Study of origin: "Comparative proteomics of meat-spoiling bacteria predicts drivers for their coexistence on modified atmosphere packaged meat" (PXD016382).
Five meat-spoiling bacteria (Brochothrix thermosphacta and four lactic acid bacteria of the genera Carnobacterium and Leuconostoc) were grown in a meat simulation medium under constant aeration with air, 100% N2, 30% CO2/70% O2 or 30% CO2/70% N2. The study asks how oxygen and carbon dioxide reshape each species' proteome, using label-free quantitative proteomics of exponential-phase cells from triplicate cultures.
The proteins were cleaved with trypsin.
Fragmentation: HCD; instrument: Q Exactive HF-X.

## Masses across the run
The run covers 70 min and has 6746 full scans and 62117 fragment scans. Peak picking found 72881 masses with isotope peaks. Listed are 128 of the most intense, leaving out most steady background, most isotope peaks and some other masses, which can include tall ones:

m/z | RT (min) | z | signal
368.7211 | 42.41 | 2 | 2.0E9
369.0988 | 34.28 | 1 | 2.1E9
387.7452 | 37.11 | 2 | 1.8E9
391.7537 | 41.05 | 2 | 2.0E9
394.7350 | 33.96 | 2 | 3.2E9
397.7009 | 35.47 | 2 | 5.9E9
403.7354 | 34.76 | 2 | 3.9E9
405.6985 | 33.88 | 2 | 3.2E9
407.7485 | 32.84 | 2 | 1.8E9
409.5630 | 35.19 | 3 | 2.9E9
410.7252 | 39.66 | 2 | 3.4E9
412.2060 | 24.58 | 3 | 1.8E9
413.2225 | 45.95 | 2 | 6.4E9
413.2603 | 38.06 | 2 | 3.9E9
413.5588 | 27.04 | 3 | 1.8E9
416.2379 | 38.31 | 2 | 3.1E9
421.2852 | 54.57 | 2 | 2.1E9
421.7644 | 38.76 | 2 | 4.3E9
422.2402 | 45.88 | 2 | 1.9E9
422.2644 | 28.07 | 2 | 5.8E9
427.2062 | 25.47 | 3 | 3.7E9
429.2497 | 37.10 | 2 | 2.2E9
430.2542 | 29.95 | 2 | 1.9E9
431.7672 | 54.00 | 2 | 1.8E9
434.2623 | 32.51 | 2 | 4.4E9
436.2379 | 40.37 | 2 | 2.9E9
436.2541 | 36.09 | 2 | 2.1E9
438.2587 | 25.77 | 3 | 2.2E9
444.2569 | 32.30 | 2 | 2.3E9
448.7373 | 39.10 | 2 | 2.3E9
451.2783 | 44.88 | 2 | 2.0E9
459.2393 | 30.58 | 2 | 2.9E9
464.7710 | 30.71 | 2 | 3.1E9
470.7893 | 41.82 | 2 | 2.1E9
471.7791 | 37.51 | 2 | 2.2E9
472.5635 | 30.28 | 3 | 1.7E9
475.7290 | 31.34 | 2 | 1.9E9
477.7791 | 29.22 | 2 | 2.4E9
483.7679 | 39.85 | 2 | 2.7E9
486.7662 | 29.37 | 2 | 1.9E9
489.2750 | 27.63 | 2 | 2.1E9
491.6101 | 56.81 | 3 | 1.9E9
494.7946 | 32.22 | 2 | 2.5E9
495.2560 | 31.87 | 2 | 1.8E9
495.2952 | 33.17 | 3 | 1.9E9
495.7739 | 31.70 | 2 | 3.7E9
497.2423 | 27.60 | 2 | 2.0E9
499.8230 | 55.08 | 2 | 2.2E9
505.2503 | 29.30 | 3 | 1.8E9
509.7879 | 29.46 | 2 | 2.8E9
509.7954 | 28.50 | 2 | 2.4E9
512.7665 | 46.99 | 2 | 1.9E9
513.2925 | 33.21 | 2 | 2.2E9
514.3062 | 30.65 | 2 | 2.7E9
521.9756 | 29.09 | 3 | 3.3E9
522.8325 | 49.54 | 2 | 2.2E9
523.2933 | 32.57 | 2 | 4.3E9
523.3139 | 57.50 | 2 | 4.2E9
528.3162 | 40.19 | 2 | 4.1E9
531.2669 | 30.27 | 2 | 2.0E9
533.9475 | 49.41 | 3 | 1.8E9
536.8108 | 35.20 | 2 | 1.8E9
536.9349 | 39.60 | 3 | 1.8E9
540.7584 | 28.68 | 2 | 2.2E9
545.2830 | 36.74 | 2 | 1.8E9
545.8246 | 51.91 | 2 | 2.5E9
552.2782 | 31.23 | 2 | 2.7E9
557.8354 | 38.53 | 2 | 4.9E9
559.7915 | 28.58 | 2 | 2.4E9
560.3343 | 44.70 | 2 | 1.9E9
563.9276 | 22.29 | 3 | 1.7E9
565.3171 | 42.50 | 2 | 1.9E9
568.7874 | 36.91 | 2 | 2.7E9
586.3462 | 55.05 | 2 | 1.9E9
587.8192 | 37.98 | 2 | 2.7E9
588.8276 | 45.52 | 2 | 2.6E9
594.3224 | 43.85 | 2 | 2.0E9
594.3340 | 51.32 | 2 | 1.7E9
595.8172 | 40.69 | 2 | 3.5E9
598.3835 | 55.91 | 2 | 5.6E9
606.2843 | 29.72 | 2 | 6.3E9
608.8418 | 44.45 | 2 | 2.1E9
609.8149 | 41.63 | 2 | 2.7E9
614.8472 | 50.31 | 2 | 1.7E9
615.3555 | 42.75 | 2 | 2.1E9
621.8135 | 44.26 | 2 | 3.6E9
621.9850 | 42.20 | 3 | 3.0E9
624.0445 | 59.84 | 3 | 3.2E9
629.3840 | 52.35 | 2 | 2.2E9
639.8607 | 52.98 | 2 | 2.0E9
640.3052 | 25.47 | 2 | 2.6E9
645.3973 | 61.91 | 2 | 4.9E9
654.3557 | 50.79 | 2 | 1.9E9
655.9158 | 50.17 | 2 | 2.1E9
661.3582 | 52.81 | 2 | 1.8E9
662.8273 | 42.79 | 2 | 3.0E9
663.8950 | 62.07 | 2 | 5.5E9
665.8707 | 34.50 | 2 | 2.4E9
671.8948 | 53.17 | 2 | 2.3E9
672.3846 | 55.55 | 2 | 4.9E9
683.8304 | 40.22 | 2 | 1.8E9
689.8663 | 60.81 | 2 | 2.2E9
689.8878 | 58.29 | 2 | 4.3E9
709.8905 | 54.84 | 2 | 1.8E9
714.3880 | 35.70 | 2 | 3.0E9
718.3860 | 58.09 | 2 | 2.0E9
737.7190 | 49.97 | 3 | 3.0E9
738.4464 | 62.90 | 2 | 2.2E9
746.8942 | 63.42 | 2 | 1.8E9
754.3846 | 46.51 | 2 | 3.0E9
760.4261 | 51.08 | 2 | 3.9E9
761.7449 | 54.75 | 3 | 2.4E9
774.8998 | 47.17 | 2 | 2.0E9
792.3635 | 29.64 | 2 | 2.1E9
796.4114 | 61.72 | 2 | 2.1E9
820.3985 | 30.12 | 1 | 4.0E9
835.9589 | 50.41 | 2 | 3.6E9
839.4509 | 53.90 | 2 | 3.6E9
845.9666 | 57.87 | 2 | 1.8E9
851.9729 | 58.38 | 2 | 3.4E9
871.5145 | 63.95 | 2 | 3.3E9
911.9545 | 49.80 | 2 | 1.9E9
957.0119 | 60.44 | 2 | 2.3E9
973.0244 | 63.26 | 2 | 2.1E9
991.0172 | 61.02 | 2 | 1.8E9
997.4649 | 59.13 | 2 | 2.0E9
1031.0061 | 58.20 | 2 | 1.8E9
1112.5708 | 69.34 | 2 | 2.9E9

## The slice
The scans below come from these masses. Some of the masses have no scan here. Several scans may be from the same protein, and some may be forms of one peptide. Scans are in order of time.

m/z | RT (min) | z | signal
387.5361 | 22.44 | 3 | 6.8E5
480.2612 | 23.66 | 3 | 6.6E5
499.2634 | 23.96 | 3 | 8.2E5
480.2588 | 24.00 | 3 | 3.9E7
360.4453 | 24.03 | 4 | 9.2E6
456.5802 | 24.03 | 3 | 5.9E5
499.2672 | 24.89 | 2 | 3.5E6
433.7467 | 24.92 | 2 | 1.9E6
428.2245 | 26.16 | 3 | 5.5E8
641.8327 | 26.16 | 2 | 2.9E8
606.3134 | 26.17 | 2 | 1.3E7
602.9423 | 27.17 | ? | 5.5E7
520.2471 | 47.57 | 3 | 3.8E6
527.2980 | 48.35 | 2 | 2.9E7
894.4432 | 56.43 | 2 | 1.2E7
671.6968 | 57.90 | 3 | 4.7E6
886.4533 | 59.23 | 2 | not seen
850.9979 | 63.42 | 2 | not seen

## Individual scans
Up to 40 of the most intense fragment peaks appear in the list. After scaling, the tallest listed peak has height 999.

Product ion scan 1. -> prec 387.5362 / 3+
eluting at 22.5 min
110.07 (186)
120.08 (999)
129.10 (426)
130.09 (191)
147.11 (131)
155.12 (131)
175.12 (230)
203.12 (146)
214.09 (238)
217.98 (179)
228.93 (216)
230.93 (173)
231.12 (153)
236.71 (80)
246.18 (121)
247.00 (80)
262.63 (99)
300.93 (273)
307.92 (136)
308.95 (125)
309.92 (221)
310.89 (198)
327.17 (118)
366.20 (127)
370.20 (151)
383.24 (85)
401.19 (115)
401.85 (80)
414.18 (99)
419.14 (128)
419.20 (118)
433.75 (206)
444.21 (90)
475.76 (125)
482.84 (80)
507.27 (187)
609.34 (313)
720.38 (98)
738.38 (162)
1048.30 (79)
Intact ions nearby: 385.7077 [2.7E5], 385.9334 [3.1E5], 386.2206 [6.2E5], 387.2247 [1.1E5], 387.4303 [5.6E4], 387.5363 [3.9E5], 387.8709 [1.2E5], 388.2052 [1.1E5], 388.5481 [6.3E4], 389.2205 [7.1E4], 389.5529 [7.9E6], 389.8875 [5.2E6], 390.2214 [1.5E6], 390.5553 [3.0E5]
Annotated peaks: immonium H (110.07) | immonium F (120.08) | y1-H2O (129.10) | y1-NH3 (130.09) | y1 (147.11) | b2-CH4SO (231.12) | y2 (246.18) | p-CH4SO+++ (366.20) | y3 (383.24) | y7++ (433.75) | y8++ (507.27) | y5 (609.34) | y6-H2O (720.38) | y6 (738.38)
Call: FM[+15.9949]KEPEHVK, 99%

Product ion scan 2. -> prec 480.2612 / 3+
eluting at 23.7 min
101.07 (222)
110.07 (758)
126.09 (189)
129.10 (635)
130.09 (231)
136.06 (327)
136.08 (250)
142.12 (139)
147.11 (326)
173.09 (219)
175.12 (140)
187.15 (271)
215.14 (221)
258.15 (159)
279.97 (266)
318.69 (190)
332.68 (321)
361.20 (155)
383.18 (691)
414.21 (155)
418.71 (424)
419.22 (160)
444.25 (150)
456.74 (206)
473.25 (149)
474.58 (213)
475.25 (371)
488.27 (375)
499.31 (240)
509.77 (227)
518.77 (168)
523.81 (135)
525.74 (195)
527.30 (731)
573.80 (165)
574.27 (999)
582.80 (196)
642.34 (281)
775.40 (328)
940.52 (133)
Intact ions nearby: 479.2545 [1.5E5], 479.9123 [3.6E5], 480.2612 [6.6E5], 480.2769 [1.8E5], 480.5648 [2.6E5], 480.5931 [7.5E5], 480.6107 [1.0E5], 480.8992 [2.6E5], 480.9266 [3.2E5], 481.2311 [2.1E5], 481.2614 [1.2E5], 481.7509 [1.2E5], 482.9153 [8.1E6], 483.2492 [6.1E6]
Annotated peaks: immonium Q (101.07) | immonium H (110.07) | y1-H2O (129.10) | y1-NH3 (130.09) | y1 (147.11) | y2-NH3 (258.15) | b6++ (332.68) | b7++ (361.20) | b4 (414.21) | b8++ (418.71) | y8++ (456.74) | p-NH3+++ (474.58) | b9++ (475.25) | a5 (499.31) | b10-H2O++ (509.77) | b10++ (518.77) | b5 (527.30) | b11-H2O++ (573.80) | b11++ (582.80) | y7 (775.40)
Call: RAEGIHGDLSQQK, 99%

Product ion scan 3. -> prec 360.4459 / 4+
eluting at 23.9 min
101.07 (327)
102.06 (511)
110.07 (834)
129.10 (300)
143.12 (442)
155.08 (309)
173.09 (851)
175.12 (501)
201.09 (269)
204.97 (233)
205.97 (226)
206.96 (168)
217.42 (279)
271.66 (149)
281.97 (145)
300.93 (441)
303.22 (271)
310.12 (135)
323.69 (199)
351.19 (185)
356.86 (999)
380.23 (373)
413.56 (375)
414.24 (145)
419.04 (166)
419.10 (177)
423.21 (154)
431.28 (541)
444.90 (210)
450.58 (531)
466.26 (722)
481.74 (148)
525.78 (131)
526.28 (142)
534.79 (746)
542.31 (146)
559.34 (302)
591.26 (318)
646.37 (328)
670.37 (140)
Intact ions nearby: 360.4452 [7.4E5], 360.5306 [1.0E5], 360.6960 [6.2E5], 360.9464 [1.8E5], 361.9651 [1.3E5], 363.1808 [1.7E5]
Annotated peaks: immonium Q (101.07) | immonium E (102.06) | immonium H (110.07) | a2 (173.09) | y1 (175.12) | b2 (201.09) | y4-NH3++ (271.66) | y2 (303.22) | HGD internal (310.12) | y5++ (323.69) | y9+++ (356.86) | y6++ (380.23) | y11+++ (413.56) | IHGD internal (423.21) | y3 (431.28) | y8++ (466.26) | y9-H2O++ (525.78) | y9-NH3++ (526.28) | y9++ (534.79) | y4-NH3 (542.31) | y4 (559.34) | y5 (646.37)
Call: AEGIHGDLSQQKR, 99%

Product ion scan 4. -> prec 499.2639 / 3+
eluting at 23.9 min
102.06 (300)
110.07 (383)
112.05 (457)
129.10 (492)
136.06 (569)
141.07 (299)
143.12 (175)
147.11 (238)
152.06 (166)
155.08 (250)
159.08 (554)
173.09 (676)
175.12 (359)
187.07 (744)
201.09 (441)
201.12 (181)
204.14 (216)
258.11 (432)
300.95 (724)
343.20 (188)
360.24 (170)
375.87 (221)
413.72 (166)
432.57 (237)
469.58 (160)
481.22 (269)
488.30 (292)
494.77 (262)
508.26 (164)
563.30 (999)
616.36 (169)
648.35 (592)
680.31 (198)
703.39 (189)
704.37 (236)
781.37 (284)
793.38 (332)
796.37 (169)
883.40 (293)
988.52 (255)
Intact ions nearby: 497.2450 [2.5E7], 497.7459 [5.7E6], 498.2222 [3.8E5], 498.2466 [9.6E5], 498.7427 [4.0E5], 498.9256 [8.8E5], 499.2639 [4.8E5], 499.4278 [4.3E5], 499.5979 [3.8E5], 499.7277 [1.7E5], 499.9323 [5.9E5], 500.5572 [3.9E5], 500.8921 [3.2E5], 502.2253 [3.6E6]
Relative to scan 3, this peptide measures about 57.02 Da heavier. The peaks in common include that scan's b2 and y1. Moved by the same mass, divided by the ion's charge: scan 3's y2 to 360.24, y3 to 488.30, y4 to 616.36, y5 to 703.39, y8++ to 494.77.
Annotated peaks: immonium E (102.06) | immonium H (110.07) | EG-CO internal (159.08) | a2 (173.09) | y1 (175.12) | EG internal (187.07) | b2 (201.09) | LS internal (201.12) | b3 (258.11) | y2 (360.24) | y11+++ (432.57) | y3 (488.30) | y8++ (494.77) | b5 (508.26) | y9++ (563.30) | y4 (616.36) | y11++ (648.35) | b7 (680.31) | y5 (703.39) | y12-NH3++ (704.37) | y8 (988.52)
Call: AEGIHGDLSQQK[+57.0215]R, 90%

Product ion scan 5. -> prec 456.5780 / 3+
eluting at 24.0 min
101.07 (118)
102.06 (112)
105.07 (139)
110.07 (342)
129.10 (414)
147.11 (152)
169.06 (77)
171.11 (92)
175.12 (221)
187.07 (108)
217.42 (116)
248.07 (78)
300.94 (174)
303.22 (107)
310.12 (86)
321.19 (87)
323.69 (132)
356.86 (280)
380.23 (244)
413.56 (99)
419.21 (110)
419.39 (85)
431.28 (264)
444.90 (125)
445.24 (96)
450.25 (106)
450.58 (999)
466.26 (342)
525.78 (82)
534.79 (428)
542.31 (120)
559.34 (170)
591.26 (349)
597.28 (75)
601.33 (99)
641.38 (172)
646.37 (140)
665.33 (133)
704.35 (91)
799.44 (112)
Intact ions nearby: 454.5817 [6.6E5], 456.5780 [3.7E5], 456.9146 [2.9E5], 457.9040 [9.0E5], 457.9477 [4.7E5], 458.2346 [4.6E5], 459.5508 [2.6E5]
Compared with scan 3, the neutral mass is about 71.04 Da lighter. The two peak together, so the shorter may have broken off the longer in the ion source. Shared peaks include that scan's y4, y5, y5++, y6++, y8++, y9++, y9+++ and y11+++.
Annotated peaks: immonium Q (101.07) | a1 (102.06) | immonium H (110.07) | b2-H2O (169.06) | GI internal (171.11) | y1 (175.12) | b2 (187.07) | y2 (303.22) | HGD internal (310.12) | y5++ (323.69) | y9+++ (356.86) | y6++ (380.23) | y11+++ (413.56) | b4-H2O (419.21) | y3 (431.28) | p-H2O+++ (450.58) | y8++ (466.26) | y9-H2O++ (525.78) | y9++ (534.79) | y4-NH3 (542.31) | y4 (559.34) | b6-H2O (591.26) | y5 (646.37) | b7-H2O (704.35)
Call: EGIHGDLSQQKR, 99%

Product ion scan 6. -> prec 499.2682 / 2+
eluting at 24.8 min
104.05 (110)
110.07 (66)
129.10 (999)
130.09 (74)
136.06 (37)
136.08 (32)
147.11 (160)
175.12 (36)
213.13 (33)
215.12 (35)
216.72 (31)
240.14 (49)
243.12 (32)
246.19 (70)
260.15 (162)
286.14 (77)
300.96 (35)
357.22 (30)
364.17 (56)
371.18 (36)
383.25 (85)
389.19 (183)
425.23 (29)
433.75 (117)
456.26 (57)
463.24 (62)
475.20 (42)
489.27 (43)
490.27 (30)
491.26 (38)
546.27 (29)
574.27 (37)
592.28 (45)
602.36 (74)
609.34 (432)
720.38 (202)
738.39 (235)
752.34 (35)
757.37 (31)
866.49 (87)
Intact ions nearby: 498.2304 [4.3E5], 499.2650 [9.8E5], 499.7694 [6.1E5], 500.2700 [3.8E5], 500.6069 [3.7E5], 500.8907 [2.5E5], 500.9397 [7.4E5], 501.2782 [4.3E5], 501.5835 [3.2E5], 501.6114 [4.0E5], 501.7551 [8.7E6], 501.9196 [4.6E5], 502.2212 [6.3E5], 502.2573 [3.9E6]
Relative to scan 1, this peptide measures about 163.06 Da lighter. The peaks in common include scan 1's y1, y2, y3, y5, y6 and y7++.
Annotated peaks: immonium M (104.05) | immonium H (110.07) | y1-H2O (129.10) | y1-NH3 (130.09) | y1 (147.11) | b2-NH3 (243.12) | y2 (246.19) | b2 (260.15) | PEH internal (364.17) | b3-H2O (371.18) | y3 (383.25) | b3 (389.19) | y7-NH3++ (425.23) | y7++ (433.75) | PEHV internal (463.24) | p-H2O++ (490.27) | y5 (609.34) | y6-H2O (720.38) | y6 (738.39) | y7 (866.49)
Call: MKEPEHVK, 99%

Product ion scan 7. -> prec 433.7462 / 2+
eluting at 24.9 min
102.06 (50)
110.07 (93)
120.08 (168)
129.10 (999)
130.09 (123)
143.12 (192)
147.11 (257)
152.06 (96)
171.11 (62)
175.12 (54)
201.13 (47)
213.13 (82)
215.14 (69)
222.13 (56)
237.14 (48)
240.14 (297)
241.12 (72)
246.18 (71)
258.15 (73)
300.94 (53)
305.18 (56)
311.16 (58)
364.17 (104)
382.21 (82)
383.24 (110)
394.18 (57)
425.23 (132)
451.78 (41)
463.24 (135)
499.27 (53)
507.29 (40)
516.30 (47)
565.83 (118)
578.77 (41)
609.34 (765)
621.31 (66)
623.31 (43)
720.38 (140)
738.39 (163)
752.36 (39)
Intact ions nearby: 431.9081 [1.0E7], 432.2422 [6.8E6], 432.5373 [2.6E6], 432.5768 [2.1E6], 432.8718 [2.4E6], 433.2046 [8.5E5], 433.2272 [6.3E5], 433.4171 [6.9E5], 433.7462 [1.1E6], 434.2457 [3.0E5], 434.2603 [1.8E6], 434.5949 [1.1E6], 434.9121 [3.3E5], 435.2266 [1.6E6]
Against scan 6, the neutral mass is about 131.04 Da lighter. The two peak together, so the shorter may have broken off the longer in the ion source. Shared peaks include that scan's y1, y2, y3, y5 and y6. Shifted by that mass: scan 6's b3 to 258.15 (b2 here).
Annotated peaks: immonium E (102.06) | immonium H (110.07) | y1-H2O (129.10) | y1-NH3 (130.09) | y1 (147.11) | HV internal (237.14) | b2-H2O (240.14) | b2-NH3 (241.12) | y2 (246.18) | b2 (258.15) | y5++ (305.18) | b5++ (311.16) | PEH internal (364.17) | y3 (383.24) | p-NH3++ (425.23) | PEHV internal (463.24) | y5 (609.34) | b5 (621.31) | b6 (720.38) | y6 (738.39)
Call: KEPEHVK, 98%

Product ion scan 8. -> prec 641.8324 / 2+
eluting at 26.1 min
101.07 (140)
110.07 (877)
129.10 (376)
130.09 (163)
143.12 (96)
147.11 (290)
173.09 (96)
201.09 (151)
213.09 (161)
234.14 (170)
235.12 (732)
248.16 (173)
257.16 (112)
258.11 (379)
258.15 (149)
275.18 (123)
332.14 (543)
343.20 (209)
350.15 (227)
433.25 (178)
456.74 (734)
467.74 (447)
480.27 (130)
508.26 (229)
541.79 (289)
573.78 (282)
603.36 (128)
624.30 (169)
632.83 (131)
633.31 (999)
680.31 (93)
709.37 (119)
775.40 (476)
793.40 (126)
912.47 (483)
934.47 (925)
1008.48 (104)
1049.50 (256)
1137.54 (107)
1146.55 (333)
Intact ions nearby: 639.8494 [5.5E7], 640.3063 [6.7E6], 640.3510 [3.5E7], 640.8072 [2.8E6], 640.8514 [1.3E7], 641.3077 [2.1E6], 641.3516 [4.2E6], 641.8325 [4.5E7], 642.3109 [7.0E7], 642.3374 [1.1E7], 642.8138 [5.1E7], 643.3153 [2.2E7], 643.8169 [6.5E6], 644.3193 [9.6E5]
Against scan 3, this peptide measures about 156.10 Da lighter. Shared peaks include scan 3's b2. Moved by the same mass, divided by the ion's charge: that scan's y2 to 147.11 (y1 here), y3 to 275.18 (y2 here), y9++ to 456.74 (y8++ here).
Annotated peaks: immonium Q (101.07) | immonium H (110.07) | y1-H2O (129.10) | y1-NH3 (130.09) | y1 (147.11) | a2 (173.09) | b2 (201.09) | y2-H2O (257.16) | b3 (258.11) | y2-NH3 (258.15) | y2 (275.18) | y8++ (456.74) | b5 (508.26) | y10++ (541.79) | y5 (603.36) | p-H2O++ (632.83) | b7 (680.31) | y7 (775.40) | b8 (793.40) | y8 (912.47) | b10 (1008.48)
Call: AEGIHGDLSQQK, 99%
Apparently also in the isolation window: HPDPQFEGQTK, charge 2, m/z 642.32; its peaks: b2 (235.12) | y2 (248.16) | b3 (350.15) | y4 (433.25) | y8 (934.47) | y9 (1049.50) | y10 (1146.55)

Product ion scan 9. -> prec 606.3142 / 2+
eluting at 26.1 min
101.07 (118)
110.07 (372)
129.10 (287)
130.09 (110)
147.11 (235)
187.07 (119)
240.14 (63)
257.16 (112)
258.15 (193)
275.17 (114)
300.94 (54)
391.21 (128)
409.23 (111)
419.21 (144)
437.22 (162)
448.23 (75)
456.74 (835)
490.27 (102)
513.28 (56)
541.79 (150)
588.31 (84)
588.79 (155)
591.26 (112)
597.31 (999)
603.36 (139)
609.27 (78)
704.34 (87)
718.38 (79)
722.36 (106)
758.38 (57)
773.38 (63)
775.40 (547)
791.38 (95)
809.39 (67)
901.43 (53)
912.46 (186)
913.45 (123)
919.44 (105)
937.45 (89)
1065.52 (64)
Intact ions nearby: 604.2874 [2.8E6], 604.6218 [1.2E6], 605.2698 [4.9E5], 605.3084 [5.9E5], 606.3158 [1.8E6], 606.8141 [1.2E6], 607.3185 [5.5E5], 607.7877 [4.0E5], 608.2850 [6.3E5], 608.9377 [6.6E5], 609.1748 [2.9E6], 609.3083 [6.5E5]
Compared with scan 8, this peptide measures about 71.04 Da lighter. The two peak together, so the shorter may have broken off the longer in the ion source. The peaks in common include scan 8's y1, y2, y5, y7, y8, y8++ and y10++. Shifted by that mass: that scan's b3 to 187.07 (b2 here), b5 to 437.22 (b4 here), b7 to 609.27 (b6 here), b8 to 722.36 (b7 here), b10 to 937.45 (b9 here).
Annotated peaks: immonium Q (101.07) | immonium H (110.07) | y1-H2O (129.10) | y1-NH3 (130.09) | y1 (147.11) | b2 (187.07) | y2-H2O (257.16) | y2-NH3 (258.15) | y2 (275.17) | a4 (409.23) | b4-H2O (419.21) | b4 (437.22) | y8-NH3++ (448.23) | y8++ (456.74) | y4 (490.27) | y9++ (513.28) | y10++ (541.79) | b6-H2O (591.26) | p-H2O++ (597.31) | y5 (603.36) | b6 (609.27) | b7-H2O (704.34) | y6 (718.38) | b7 (722.36) | y7-NH3 (758.38) | y7 (775.40) | b8-H2O (791.38) | b8 (809.39) | y8 (912.46) | b9-H2O (919.44) | b9 (937.45) | b10 (1065.52)
Call: EGIHGDLSQQK, 99%

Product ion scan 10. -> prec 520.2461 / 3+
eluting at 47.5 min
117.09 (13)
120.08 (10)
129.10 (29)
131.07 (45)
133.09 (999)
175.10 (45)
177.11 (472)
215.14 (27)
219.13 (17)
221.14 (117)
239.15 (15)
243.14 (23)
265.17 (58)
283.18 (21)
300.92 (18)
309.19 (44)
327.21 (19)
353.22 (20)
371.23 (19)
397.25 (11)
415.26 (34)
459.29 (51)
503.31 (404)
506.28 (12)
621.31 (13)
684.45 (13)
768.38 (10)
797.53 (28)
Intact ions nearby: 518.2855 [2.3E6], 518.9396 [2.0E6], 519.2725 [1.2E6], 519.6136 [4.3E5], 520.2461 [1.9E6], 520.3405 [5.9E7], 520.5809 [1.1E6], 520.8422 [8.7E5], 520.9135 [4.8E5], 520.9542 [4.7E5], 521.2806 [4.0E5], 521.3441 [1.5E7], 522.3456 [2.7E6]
Annotated peaks: immonium F (120.08) | y4 (506.28) | y5 (621.31) | y6 (768.38)
Call: C[+39.9949]KDFEKFDVMTR, 35%

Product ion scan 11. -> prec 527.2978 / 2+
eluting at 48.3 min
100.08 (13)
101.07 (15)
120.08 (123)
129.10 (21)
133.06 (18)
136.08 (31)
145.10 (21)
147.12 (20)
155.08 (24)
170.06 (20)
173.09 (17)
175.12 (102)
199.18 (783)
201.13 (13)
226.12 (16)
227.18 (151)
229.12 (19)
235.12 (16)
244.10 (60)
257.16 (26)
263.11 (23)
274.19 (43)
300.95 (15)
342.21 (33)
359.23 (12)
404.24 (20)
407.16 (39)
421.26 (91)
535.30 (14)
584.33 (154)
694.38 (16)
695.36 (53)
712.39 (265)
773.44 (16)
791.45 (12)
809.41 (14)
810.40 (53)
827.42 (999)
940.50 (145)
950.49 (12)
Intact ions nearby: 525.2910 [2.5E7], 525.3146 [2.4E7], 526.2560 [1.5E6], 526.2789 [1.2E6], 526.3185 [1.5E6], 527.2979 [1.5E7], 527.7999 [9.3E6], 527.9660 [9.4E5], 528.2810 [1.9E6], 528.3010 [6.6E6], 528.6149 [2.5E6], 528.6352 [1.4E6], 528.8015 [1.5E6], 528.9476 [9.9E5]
Annotated peaks: immonium Q (101.07) | immonium F (120.08) | immonium Y (136.08) | y1 (175.12) | a2 (199.18) | ID-CO internal (201.13) | b2 (227.18) | ID internal (229.12) | DQ internal (244.10) | y2-NH3 (257.16) | y2 (274.19) | b3 (342.21) | y3-NH3 (404.24) | DQY internal (407.16) | y3 (421.26) | y4 (584.33) | y5-NH3 (695.36) | y5 (712.39) | y6-H2O (809.41) | y6 (827.42) | y7 (940.50)
Call: LIDQYFVR, 99%

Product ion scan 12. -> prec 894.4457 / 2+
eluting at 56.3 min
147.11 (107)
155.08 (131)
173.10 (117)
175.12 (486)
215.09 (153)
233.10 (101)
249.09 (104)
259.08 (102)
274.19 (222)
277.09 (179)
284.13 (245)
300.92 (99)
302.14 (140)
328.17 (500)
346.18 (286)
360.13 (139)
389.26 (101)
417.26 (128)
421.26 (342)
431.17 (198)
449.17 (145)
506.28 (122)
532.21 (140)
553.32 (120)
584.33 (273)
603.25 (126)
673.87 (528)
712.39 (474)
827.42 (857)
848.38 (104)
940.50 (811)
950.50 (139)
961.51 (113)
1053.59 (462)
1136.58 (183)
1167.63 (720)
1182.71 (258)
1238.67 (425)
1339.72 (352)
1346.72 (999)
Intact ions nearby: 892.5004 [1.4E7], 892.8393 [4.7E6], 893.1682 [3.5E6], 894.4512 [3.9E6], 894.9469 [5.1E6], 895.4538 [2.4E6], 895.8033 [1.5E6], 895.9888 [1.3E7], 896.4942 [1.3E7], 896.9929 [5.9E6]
Compared with scan 11, this peptide measures about 734.30 Da heavier. Shared peaks include that scan's y1, y2, y3, y4, y5, y6 and y7.
Annotated peaks: b2-H2O (155.08) | b2 (173.10) | y1 (175.12) | M[+15.9949]T internal (249.09) | EM[+15.9949]-H2O internal (259.08) | y2 (274.19) | EM[+15.9949] internal (277.09) | b3-H2O (284.13) | b3 (302.14) | y3 (421.26) | b4-H2O (431.17) | b4 (449.17) | b5-H2O (532.21) | y4 (584.33) | b6-H2O (603.25) | y5 (712.39) | y6 (827.42) | y7 (940.50) | y8 (1053.59) | y9 (1167.63) | y10 (1238.67) | y11 (1339.72)
Call: ATEM[+15.9949]TANLIDQYFVR, 99%

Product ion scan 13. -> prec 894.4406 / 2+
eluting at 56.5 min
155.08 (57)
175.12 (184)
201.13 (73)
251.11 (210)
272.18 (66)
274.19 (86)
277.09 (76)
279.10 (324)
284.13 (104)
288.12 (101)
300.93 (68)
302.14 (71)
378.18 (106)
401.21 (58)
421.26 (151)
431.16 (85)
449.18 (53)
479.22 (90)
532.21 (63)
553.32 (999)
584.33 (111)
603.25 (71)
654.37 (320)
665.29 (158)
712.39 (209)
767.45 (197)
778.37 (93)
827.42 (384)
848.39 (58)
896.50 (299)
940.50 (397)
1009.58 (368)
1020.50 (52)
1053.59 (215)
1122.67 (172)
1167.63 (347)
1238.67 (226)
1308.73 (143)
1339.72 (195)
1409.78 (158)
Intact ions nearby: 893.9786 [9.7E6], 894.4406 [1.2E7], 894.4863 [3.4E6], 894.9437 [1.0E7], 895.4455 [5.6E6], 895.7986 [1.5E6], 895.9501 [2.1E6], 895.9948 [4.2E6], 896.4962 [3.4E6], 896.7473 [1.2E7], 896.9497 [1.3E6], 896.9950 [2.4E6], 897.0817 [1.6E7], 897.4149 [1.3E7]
Same precursor as scan 12 and at about the same time. Shared peaks include scan 12's y4, y5, y6, y7, y8, y9, y10 and y11.
Annotated peaks: b2-H2O (155.08) | y1 (175.12) | y2 (274.19) | EM[+15.9949] internal (277.09) | b3-H2O (284.13) | b3 (302.14) | y3 (421.26) | b4-H2O (431.16) | b4 (449.18) | b5-H2O (532.21) | y4 (584.33) | b6-H2O (603.25) | y5 (712.39) | y6 (827.42) | b8 (848.39) | y7 (940.50) | y8 (1053.59) | y9 (1167.63) | y10 (1238.67) | y11 (1339.72)
Call: ATEM[+15.9949]TANLIDQYFVR, 90%

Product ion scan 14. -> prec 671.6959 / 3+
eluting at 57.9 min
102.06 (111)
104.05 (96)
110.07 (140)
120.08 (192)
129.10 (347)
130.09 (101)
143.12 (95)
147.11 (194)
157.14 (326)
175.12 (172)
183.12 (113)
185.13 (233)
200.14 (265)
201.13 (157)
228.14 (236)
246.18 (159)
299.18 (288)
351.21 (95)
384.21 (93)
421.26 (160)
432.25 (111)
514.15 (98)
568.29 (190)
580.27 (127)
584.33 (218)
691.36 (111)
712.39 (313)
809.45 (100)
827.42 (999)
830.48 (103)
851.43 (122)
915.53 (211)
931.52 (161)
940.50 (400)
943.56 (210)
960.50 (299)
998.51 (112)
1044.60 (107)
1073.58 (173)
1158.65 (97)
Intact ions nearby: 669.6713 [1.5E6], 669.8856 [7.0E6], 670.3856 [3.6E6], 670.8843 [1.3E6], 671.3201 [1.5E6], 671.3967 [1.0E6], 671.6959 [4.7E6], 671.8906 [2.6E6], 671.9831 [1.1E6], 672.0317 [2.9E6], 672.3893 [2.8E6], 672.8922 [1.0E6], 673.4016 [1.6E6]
Relative to scan 11, this peptide measures about 959.48 Da heavier. Shared peaks include that scan's y1, y3, y4, y5, y6 and y7.
Annotated peaks: immonium E (102.06) | immonium M (104.05) | immonium F (120.08) | y1 (175.12) | ANL internal (299.18) | y3 (421.26) | y4 (584.33) | y5 (712.39) | y6 (827.42) | y7 (940.50) | b9 (960.50) | b10 (1073.58)
Call: IKATEMTANLIDQYFVR, 90%

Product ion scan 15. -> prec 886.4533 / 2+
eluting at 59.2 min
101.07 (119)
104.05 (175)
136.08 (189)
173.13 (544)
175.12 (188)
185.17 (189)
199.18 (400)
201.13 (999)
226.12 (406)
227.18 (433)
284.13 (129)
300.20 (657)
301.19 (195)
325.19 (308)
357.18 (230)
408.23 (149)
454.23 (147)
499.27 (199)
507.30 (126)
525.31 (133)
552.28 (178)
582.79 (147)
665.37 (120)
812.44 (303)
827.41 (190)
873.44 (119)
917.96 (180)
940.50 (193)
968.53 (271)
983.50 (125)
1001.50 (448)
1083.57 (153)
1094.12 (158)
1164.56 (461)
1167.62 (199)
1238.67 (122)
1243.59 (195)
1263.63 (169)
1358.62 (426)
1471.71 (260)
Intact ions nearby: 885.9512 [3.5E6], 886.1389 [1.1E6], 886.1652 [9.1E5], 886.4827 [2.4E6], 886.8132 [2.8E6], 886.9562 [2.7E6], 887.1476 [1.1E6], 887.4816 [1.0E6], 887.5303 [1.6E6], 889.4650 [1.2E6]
Relative to scan 13, this peptide measures about 15.97 Da lighter. Shared peaks include scan 13's y1, y6, y7, y9 and y10.
Annotated peaks: immonium Q (101.07) | immonium M (104.05) | immonium Y (136.08) | y1 (175.12) | b3-H2O (284.13) | y6 (827.41) | y7 (940.50) | y9 (1167.62) | y10 (1238.67)
Call: ATEMTANLIDQYFVR, 90%
Apparently also in the isolation window: TVVIDC[+57.0215]DGVFLTFER, charge 2, m/z 885.95; its peaks: b2 (201.13) | b3 (300.20) | y4 (552.28) | y5 (665.37) | y6 (812.44) | y8 (968.53) | y9 (1083.57) | y10 (1243.59) | y11 (1358.62) | y12 (1471.71)

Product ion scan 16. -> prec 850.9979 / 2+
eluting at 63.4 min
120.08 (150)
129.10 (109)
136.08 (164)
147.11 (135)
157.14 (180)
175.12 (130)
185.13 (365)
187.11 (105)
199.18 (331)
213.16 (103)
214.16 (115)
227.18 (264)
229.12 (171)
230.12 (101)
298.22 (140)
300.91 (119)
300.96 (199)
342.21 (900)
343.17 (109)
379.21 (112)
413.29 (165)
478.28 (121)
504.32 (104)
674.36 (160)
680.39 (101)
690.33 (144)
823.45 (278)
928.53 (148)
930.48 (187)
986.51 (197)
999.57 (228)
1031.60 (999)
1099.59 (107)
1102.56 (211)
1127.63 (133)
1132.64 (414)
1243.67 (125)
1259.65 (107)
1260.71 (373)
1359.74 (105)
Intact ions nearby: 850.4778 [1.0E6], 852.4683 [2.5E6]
Annotated peaks: immonium F (120.08) | y1 (175.12) | a2 (199.18) | IV internal (213.16) | b2 (227.18) | LD internal (229.12) | QT internal (230.12) | b3 (342.21) | DVQ internal (343.17) | y3 (379.21) | y4 (478.28) | y12++ (680.39) | y9 (1031.60) | y10 (1132.64) | y11-NH3 (1243.67) | y11 (1260.71)
Call: LLDVQTPELTIVFGR, 99%

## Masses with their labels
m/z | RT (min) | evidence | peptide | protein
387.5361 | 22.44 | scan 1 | FM[+15.9949]KEPEHVK | cshA
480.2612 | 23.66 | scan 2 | RAEGIHGDLSQQK | cshA
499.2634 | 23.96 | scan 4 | AEGIHGDLSQQK[+57.0215]R | cshA
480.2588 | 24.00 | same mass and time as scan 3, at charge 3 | AEGIHGDLSQQKR | cshA
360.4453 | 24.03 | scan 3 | AEGIHGDLSQQKR | cshA
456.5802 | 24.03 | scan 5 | EGIHGDLSQQKR | cshA
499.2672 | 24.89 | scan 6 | MKEPEHVK | cshA
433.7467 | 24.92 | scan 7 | KEPEHVK | cshA
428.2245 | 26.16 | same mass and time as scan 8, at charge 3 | AEGIHGDLSQQK | cshA
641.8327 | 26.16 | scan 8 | AEGIHGDLSQQK | cshA
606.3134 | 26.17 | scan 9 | EGIHGDLSQQK | cshA
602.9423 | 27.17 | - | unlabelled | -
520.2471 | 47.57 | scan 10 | C[+39.9949]KDFEKFDVMTR (only a guess) | cshA, if the peptide is right
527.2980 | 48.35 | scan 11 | LIDQYFVR | cshA
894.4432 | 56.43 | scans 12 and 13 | ATEM[+15.9949]TANLIDQYFVR | cshA
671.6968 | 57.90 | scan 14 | IKATEMTANLIDQYFVR | cshA
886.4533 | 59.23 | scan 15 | ATEMTANLIDQYFVR | cshA
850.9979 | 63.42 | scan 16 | LLDVQTPELTIVFGR | cshA

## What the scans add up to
- Scans 1, 2, 3, 4, 5, 6, 7, 8, 9, 11, 12, 13, 14, 15 and 16: 12 peptides of DEAD-box ATP-dependent RNA helicase CshA (cshA, A0A5F0MT66). These scans cover residues 200-225, 238-252 and 270-283 of its 544 residues. Scan 10 may belong here too.